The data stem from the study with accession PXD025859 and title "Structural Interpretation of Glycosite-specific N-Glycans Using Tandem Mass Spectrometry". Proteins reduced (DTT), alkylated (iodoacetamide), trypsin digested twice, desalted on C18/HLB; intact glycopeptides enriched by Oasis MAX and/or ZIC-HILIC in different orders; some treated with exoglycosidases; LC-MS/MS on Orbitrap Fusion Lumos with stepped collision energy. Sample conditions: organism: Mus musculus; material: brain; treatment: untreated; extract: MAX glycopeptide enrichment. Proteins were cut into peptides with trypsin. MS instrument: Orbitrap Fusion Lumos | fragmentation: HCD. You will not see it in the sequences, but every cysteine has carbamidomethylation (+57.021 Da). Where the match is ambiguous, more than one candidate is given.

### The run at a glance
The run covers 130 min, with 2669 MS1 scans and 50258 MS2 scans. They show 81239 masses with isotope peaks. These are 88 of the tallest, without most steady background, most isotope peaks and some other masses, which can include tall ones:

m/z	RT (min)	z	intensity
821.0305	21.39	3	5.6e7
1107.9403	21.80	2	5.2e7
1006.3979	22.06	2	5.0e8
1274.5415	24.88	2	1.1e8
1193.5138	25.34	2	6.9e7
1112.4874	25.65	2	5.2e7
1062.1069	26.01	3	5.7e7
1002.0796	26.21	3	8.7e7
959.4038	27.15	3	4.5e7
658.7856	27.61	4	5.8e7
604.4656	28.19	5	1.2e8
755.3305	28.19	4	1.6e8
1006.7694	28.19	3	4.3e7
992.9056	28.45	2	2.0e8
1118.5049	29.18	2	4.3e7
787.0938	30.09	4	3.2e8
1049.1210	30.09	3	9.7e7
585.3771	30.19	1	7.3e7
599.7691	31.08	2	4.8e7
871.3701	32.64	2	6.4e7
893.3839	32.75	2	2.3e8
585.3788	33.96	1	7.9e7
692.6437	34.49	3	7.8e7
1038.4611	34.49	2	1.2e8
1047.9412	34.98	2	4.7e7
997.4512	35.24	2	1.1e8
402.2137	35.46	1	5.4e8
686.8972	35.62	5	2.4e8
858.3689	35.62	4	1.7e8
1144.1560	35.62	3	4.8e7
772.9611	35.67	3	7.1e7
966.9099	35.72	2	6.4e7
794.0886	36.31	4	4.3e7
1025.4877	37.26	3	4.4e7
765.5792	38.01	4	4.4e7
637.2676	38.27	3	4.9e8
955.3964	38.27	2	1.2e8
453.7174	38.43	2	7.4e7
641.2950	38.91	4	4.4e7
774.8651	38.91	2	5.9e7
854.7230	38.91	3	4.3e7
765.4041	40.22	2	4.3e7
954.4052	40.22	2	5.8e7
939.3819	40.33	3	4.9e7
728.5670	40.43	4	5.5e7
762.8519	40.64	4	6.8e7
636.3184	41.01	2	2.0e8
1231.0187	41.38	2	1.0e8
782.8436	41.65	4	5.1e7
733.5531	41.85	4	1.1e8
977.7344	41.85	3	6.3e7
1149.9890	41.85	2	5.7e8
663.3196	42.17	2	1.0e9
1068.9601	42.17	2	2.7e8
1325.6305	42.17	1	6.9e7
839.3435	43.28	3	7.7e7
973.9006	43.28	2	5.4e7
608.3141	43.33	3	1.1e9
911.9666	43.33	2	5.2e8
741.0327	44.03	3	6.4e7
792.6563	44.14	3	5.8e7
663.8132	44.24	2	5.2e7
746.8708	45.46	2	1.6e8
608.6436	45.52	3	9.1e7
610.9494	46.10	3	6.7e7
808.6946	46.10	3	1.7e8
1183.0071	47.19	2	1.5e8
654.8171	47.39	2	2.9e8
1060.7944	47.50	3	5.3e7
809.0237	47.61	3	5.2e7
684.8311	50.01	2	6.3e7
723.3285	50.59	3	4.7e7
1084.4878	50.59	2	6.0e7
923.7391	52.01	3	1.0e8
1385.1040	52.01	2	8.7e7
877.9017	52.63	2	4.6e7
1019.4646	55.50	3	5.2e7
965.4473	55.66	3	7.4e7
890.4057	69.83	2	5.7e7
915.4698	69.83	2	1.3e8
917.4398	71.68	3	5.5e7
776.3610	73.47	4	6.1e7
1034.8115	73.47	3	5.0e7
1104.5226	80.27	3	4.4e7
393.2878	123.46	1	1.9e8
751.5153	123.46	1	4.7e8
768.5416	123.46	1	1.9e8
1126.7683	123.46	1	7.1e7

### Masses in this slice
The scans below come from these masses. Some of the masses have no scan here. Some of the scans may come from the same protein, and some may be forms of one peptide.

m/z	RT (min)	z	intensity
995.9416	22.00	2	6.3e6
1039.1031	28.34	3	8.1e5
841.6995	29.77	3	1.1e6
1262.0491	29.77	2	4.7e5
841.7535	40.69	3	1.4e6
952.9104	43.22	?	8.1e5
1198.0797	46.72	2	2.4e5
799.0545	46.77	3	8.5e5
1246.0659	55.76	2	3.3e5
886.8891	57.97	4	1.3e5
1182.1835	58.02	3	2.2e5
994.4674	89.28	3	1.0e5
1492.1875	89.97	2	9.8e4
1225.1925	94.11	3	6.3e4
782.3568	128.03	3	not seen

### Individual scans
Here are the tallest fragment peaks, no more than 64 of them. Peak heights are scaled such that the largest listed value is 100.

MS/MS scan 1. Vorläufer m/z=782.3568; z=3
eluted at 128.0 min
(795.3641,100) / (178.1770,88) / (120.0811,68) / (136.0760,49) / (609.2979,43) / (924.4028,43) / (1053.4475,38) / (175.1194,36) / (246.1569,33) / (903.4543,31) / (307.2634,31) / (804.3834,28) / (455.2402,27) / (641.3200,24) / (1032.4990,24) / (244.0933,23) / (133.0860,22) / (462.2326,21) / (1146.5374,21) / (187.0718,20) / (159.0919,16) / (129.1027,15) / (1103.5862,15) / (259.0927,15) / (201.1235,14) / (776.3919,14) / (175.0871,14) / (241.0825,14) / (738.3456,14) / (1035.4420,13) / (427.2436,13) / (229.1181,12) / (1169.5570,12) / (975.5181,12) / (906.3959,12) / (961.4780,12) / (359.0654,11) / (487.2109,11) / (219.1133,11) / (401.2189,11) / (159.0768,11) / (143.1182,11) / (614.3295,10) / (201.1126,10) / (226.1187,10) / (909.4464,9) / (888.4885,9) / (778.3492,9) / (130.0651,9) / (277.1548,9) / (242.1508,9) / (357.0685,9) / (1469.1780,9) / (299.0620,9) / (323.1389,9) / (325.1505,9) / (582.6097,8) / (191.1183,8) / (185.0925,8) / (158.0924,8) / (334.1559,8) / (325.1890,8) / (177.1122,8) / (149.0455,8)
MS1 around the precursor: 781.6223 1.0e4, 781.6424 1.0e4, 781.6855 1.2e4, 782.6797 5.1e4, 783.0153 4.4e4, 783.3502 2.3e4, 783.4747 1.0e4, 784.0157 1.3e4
ID: AFVHWYVSEGMEEGEFAEAR isolated at M+1 (85%)
What each peak is: 120.08 Imm-F, 136.08 Imm-Y, 175.12 y1+, 246.16 y2+, 903.45 b7+, 804.38 b6+, 455.24 b4+, 641.32 b5+, 159.09 Imm-W, 776.39 a6+, 427.24 a4+, 487.21 internal HWY, 219.11 b2+, 191.12 a2+, 158.09 y1-NH3+

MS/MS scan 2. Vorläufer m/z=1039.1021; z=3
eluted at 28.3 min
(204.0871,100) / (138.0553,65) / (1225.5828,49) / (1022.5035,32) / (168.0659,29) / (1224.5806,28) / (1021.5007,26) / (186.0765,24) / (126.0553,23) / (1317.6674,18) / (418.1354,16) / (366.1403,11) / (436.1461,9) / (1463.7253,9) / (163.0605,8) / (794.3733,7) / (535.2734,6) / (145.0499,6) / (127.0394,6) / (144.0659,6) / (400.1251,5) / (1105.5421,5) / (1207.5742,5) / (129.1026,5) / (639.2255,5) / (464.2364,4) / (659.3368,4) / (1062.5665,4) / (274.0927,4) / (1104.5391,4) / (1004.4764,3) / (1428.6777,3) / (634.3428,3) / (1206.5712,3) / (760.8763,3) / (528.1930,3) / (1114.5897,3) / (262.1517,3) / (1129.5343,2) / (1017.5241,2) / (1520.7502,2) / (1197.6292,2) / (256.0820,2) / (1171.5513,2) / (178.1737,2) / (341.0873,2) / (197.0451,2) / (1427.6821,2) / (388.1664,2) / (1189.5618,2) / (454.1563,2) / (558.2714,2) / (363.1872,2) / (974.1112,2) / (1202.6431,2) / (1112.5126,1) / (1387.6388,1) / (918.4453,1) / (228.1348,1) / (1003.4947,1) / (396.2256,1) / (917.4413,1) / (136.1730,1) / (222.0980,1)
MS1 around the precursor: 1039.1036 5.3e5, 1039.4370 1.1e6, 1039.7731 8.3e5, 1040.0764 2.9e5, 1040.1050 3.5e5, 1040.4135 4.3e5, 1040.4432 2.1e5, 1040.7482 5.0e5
ID: NICVATSEK, glycosylated (about 2093 Da of glycan, composition uncertain), taking the precursor as the M+1 isotope peak (90%)
What each peak is: 204.09 HexNAc oxonium, 138.06 HexNAc fragment oxonium, 1022.50 Y0+ isotope, 168.07 HexNAc-2H2O oxonium, 1224.58 Y1+, 1021.50 Y0+, 186.08 HexNAc-H2O oxonium, 366.14 HexHexNAc oxonium, 794.37 y7+, 535.27 y5+, 144.07 HexNAc fragment oxonium, 129.10 y1-H2O+, 464.24 y4+, 634.34 y6+, 528.19 Hex2HexNAc oxonium, 388.17 b3+, 558.27 b5+, 363.19 y3+, 228.13 b2+

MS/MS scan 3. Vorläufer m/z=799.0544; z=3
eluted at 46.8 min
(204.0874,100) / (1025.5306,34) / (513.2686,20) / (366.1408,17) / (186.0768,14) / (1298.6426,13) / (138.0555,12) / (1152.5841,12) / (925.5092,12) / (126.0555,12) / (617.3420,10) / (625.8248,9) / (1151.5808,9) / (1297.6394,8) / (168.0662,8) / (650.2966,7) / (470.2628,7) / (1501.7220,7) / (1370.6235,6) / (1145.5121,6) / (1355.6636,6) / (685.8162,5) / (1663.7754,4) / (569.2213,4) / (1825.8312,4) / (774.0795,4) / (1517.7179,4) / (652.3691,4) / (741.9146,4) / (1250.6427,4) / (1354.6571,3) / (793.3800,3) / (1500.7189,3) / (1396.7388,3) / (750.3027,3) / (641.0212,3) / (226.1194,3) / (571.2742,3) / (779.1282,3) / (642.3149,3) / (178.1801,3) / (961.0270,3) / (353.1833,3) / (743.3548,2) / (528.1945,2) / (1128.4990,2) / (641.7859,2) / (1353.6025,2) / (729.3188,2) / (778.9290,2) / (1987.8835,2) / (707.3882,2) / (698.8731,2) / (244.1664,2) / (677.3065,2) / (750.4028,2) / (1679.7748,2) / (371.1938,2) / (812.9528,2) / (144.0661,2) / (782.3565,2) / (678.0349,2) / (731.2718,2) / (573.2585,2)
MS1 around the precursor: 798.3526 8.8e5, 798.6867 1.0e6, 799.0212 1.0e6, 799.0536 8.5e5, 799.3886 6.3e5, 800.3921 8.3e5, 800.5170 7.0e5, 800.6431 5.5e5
ID: ELQAEATSSNNPGAPGTNSVPEPK (90%)
What each peak is: 1025.53 y10+, 513.27 y10++, 625.82 y13++, 470.26 y4+, 1370.62 b14+, 1145.51 b11+, 1250.64 y13+, 793.38 parent-NH3+++, 226.12 internal PGA, 571.27 b5+, 642.31 b6+, 353.18 b3-H2O+, 743.35 b7+, 1353.60 b14-NH3+, 244.17 y2+, 371.19 b3+

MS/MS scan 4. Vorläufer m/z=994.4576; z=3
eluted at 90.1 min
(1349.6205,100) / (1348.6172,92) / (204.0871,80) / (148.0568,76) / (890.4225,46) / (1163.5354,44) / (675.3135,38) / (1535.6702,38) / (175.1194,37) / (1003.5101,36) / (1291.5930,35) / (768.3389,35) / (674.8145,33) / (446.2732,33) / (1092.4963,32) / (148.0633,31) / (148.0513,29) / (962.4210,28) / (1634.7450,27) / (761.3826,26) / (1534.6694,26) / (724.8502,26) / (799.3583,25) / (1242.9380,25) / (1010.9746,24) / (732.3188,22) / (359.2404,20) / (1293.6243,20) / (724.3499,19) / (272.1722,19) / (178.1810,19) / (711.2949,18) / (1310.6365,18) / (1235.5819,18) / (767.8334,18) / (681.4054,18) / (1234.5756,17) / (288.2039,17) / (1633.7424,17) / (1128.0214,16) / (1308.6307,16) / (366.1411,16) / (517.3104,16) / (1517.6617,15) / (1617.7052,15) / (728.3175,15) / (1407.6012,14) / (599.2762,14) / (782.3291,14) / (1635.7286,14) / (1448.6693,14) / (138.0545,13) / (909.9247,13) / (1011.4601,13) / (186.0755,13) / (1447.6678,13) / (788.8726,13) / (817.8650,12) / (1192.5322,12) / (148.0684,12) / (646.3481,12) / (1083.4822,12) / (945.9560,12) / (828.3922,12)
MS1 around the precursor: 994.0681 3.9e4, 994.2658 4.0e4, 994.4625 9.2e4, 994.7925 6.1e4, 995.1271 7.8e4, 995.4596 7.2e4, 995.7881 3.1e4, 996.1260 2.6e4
ID: GQDANLEAYTDDLGAVGGACLEDEASALR (99%)
What each peak is: 1349.62 y13+ isotope, 1348.62 y13+, 890.42 y8+, 1163.54 y10+, 675.31 y13++ isotope, 1535.67 b15+ isotope, 175.12 y1+, 1003.51 y9+, 1291.59 y12+, 674.81 y13++, 446.27 y4+, 962.42 b9+, 1634.75 b16+ isotope, 761.38 y7+, 1534.67 b15+, 724.85 y14++ isotope, 799.36 b8+, 359.24 y3+, 724.35 y14++, 711.29 b7-NH3+, 1235.58 y11+ isotope, 1234.58 y11+, 288.20 y2+, 1633.74 b16+, 517.31 y5+, 728.32 b7+, 599.28 b6+, 782.33 b8-NH3+, 1448.67 y14+ isotope, 1447.67 y14+, 646.35 y6+, 1083.48 y21-NH3++

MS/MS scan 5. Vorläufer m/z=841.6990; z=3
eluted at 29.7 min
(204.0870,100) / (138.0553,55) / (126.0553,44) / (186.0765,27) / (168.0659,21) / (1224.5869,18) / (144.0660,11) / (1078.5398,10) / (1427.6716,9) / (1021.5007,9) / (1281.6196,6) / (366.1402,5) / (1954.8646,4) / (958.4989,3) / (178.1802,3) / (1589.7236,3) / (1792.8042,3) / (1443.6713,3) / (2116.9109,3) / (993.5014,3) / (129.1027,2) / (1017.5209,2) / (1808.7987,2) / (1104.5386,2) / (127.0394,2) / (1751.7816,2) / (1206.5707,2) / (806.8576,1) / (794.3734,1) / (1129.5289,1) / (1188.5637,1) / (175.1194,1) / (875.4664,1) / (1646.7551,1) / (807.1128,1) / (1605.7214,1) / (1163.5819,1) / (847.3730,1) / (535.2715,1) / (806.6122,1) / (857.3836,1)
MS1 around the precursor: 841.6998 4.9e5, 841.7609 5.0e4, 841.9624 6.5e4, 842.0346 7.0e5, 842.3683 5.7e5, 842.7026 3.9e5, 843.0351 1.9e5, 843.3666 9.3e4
ID: NICVATSEK plus an N-glycan near 1502 Da; its composition is open (90%)
What each peak is: 204.09 HexNAc oxonium, 138.06 HexNAc fragment oxonium, 186.08 HexNAc-H2O oxonium, 168.07 HexNAc-2H2O oxonium, 1224.59 Y1+, 144.07 HexNAc fragment oxonium, 1427.67 Y2+, 1021.50 Y0+, 366.14 HexHexNAc oxonium, 1589.72 Y3+, 129.10 y1-H2O+, 1751.78 Y4+, 794.37 y7+, 535.27 y5+, 857.38 b8-H2O+

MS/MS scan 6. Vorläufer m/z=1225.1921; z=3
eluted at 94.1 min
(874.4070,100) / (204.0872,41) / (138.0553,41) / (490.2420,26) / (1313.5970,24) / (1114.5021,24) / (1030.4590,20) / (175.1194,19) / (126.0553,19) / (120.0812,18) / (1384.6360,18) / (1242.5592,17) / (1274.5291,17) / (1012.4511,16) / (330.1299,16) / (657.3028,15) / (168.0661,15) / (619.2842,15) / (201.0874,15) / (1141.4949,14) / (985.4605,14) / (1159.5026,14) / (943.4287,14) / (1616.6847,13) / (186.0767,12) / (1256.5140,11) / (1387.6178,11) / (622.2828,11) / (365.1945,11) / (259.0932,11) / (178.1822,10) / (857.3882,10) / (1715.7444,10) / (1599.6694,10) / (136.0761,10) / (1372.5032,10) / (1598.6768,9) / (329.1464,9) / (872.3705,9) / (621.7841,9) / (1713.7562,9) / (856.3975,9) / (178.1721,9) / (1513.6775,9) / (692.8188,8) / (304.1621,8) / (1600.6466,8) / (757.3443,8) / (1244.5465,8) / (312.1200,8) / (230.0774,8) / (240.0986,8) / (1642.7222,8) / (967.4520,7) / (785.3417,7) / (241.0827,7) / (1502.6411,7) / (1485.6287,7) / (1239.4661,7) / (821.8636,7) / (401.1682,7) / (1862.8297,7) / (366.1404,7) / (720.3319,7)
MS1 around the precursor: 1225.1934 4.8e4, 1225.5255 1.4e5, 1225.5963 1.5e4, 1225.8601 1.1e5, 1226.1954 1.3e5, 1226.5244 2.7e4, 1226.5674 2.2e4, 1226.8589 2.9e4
ID: EAEGSM[+15.9949]ETGCPEPLGAMDSQMGSSEERQVSNSIR isolated at M+1 (15%) or SIMMAAQSLMCGSQDVMVAGGMESM[+15.9949]SNVPYTMSR (10%) or SIMM[+15.9949]AAQSLMCGSQDVMVAGGMESMSNVPYTMSR (5%) or SIMMAAQSLMCGSQDVMVAGGM[+15.9949]ESMSNVPYTMSR (5%)
What each peak is, assuming the first: 175.12 y1+, 1012.45 y18-NH3++, 330.13 b3+, 201.09 b2+, 312.12 b3-H2O+

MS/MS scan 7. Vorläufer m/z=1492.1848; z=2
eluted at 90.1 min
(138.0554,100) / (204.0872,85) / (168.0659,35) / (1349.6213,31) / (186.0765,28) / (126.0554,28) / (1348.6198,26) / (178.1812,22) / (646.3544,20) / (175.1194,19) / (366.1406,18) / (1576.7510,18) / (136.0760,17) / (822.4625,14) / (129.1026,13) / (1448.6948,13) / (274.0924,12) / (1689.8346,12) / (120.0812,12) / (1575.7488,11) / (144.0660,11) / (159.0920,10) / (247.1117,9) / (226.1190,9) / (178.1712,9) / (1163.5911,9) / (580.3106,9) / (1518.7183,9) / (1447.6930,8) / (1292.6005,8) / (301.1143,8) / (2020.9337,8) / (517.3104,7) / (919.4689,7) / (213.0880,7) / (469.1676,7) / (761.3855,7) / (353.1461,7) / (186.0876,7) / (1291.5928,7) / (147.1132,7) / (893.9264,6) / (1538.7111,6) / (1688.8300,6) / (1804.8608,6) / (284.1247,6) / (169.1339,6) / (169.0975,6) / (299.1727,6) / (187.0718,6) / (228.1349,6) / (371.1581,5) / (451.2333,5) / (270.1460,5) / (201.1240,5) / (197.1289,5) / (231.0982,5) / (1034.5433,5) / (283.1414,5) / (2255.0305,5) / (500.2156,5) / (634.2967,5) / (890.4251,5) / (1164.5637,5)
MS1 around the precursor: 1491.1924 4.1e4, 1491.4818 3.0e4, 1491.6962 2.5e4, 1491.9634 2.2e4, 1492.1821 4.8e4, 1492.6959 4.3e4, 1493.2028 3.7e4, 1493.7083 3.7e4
ID: GQDANLEAYTDDLGAVGGACLEDEASALR isolated at M+2 (85%) or GQDAN[+0.9840]LEAYTDDLGAVGGACLEDEASALR isolated at M+1 (5%)
The extra dalton could be deamidation or an isotope peak.
What each peak is, assuming the first: 1349.62 y13+ isotope, 1348.62 y13+, 646.35 y6+, 175.12 y1+, 1576.75 y16+ isotope, 136.08 Imm-Y, 1448.69 y14+ isotope, 1689.83 y17+ isotope, 1575.75 y16+, 1518.72 y15+, 1447.69 y14+, 1292.60 y12+ isotope, 301.11 b3+, 517.31 y5+, 469.17 b5-NH3+, 761.39 y7+, 186.09 b2+, 1291.59 y12+, 893.93 y18-NH3++, 1688.83 y17+, 299.17 internal ANL, 228.13 internal GAV, 890.43 y8+

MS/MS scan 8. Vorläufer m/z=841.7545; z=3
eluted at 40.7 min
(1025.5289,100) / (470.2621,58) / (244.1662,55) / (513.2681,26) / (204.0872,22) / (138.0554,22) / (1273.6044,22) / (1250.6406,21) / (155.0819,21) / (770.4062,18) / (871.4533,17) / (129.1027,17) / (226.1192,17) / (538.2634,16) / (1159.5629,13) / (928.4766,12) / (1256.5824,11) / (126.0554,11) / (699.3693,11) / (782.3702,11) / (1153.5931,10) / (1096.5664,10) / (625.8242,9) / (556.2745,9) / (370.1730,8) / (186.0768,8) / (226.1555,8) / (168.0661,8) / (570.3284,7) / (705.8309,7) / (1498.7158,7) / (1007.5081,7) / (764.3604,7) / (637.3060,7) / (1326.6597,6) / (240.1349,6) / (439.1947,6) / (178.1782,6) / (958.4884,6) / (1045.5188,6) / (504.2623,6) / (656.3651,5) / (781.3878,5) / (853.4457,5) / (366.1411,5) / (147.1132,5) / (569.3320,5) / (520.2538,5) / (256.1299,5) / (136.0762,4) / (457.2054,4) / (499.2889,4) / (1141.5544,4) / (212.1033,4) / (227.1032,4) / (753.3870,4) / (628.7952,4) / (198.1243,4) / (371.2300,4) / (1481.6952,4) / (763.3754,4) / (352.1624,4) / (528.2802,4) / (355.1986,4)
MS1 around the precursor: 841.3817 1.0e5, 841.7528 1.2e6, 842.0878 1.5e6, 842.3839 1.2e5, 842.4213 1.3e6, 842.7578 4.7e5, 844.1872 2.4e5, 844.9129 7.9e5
Compared with scan 3, the neutral mass is about 128.10 Da heavier. The peaks in common include scan 3's y2+, y4+, y10+, y10++, y13+ and y13++. Moved by the same mass: that scan's b3+ to 499.29 (b4+ here), b5+ to 699.37 (b6+ here), b6+ to 770.41 (b7+ here), b7+ to 871.45 (b8+ here), b11+ to 1273.60 (b12+ here).
ID: KELQAEATSSNNPGAPGTNSVPEPK (99%)
What each peak is: 1025.53 y10+, 470.26 y4+, 244.17 y2+, 513.27 y10++, 1273.60 b12+, 1250.64 y13+, 155.08 internal PG, 770.41 b7+, 871.45 b8+, 129.10 y1-H2O+, 226.12 internal PGA, 1159.56 b11+, 928.48 y9+, 1256.58 b12-NH3+, 699.37 b6+, 1153.59 y12+, 1096.57 y11+, 625.82 y13++, 556.27 internal PGTNSV, 370.17 internal PGTN, 226.16 y2-H2O+, 570.33 b5+, 705.83 b14-NH3++, 1498.72 b15+, 637.31 b12++, 240.13 b2-H2O+, 958.49 b9+, 1045.52 b10+, 504.26 y10-H2O++, 656.37 y6+, 853.45 b8-H2O+, 147.11 y1+, 569.33 y5+, 256.13 internal PGT, 457.21 internal PGTNS, 499.29 b4+, 1141.55 b11-H2O+, 212.10 internal NP, 227.10 internal PE, 753.39 b7-NH3+, 628.80 b12-NH3++, 371.23 b3+, 1481.70 b15-NH3+, 355.20 y3-H2O+

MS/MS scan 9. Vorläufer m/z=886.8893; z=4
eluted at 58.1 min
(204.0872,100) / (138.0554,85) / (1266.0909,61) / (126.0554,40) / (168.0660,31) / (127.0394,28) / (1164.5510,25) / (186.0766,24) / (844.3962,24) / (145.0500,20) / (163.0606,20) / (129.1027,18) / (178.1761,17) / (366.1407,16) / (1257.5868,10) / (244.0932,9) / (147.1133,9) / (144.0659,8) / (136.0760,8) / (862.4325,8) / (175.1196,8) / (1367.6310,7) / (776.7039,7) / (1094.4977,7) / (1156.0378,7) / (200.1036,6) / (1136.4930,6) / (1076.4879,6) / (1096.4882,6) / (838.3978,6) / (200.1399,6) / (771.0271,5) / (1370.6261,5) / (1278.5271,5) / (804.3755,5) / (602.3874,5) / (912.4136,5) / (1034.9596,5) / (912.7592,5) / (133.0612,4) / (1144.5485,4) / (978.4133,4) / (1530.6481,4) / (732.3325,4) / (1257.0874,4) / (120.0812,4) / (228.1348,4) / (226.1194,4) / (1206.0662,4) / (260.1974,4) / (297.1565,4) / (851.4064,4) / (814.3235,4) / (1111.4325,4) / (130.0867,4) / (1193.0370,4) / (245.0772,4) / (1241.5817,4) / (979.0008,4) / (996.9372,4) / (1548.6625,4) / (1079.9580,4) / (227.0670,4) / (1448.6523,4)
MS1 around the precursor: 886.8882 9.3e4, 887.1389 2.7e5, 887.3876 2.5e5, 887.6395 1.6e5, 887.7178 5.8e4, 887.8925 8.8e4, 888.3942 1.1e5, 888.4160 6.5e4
ID: DQSEDDRQHECLN[+1216.4229]VTQLLK (90%)
What each peak is: 204.09 HexNAc oxonium, 138.06 HexNAc fragment oxonium, 1266.09 Y1++, 168.07 HexNAc-2H2O oxonium, 1164.55 Y0++, 186.08 HexNAc-H2O oxonium, 844.40 Y1+++, 129.10 y1-H2O+, 366.14 HexHexNAc oxonium, 244.09 b2+, 147.11 y1+, 144.07 HexNAc fragment oxonium, 1367.63 Y2++, 776.70 Y0+++, 200.14 internal LN-CO, 602.39 y5+, 1034.96 b17++, 978.41 b16++, 228.13 internal LN, 260.20 y2+, 814.32 b13++, 1111.43 b9+, 130.09 y1-NH3+, 245.08 internal ED, 227.07 b2-NH3+, 1448.65 Y3++

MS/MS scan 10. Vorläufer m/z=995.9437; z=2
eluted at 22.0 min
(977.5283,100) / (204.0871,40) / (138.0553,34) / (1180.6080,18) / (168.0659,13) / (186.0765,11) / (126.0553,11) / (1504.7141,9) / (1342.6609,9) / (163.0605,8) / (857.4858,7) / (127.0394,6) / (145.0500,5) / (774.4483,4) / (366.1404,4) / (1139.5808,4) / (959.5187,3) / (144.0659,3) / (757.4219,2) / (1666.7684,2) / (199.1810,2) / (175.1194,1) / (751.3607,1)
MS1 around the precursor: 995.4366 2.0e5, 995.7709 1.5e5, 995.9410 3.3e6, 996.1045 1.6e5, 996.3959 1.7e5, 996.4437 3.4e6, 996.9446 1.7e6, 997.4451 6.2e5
ID: none found

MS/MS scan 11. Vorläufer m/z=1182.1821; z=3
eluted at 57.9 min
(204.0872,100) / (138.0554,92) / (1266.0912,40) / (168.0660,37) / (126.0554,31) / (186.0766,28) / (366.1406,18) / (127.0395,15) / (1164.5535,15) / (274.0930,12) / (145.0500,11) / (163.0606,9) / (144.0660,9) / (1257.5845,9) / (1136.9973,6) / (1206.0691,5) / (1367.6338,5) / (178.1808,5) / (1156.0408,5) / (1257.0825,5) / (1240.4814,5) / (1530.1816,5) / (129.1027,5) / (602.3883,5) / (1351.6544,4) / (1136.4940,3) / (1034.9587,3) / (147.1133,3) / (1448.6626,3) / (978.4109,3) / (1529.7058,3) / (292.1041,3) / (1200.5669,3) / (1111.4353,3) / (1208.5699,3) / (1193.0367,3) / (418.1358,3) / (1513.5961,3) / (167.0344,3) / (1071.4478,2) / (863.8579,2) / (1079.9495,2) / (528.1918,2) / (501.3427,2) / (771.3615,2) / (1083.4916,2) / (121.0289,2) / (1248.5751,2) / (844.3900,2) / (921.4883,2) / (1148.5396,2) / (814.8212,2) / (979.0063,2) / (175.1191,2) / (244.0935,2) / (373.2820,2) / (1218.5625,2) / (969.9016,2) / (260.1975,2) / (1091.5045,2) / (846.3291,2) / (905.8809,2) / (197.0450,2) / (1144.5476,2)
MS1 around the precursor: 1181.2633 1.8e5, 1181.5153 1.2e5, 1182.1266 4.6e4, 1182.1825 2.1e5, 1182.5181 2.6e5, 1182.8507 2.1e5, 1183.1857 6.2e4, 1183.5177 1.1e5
ID: DQSEDDRQHECLNVTQLLK plus an N-glycan near 1216 Da; its composition is open (90%)
What each peak is: 204.09 HexNAc oxonium, 138.06 HexNAc fragment oxonium, 1266.09 Y1++, 168.07 HexNAc-2H2O oxonium, 186.08 HexNAc-H2O oxonium, 366.14 HexHexNAc oxonium, 1164.55 Y0++, 144.07 HexNAc fragment oxonium, 1367.63 Y2++, 1240.48 b10+, 129.10 y1-H2O+, 602.39 y5+, 1034.96 b17++, 147.11 y1+, 1448.66 Y3++, 978.41 b16++, 1529.71 Y4++, 1111.44 b9+, 1513.60 b12+, 863.86 b14++, 528.19 Hex2HexNAc oxonium, 501.34 y4+, 844.39 Y1+++, 244.09 b2+, 373.28 y3+, 969.90 b16-NH3++, 260.20 y2+, 1091.50 b18++, 846.33 b7+, 905.88 b15-NH3++

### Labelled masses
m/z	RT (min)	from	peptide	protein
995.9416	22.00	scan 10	no label	-
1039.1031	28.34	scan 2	NICVATSEK carrying about 2093 Da of N-glycan of unsettled composition, taking the precursor as the M+1 isotope peak	Grm2
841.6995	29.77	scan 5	NICVATSEK plus an N-glycan near 1502 Da; its composition is open	Grm2
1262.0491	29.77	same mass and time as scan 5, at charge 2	NICVATSEK plus an N-glycan near 1502 Da; its composition is open	Grm2
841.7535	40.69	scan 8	KELQAEATSSNNPGAPGTNSVPEPK	Ubxn6
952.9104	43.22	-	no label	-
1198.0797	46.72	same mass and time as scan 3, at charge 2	ELQAEATSSNNPGAPGTNSVPEPK	Ubxn6
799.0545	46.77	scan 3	ELQAEATSSNNPGAPGTNSVPEPK	Ubxn6
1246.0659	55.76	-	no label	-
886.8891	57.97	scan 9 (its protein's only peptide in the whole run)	DQSEDDRQHECLN[+1216.4229]VTQLLK	Slc39a10 (rests on one peptide)
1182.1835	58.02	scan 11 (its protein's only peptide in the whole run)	DQSEDDRQHECLNVTQLLK with an N-glycan of about 1216 Da, composition not settled	Slc39a10 (rests on one peptide)
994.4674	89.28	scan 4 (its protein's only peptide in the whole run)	GQDANLEAYTDDLGAVGGACLEDEASALR	Wipi2 (rests on one peptide)
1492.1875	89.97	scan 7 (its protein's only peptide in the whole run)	GQDANLEAYTDDLGAVGGACLEDEASALR isolated at M+2	Wipi2 (rests on one peptide)
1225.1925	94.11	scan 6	EAEGSM[+15.9949]ETGCPEPLGAMDSQMGSSEERQVSNSIR isolated at M+1 (only a guess)	-
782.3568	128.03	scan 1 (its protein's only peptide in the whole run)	AFVHWYVSEGMEEGEFAEAR isolated at M+1	Tubulin alpha-4 chain (P09643) (rests on one peptide)

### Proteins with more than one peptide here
- Scans 3 and 8: 2 peptides of UBX domain-containing protein 6 (Ubxn6, Q99PL6). These scans cover residues 85-109 of its 442 residues.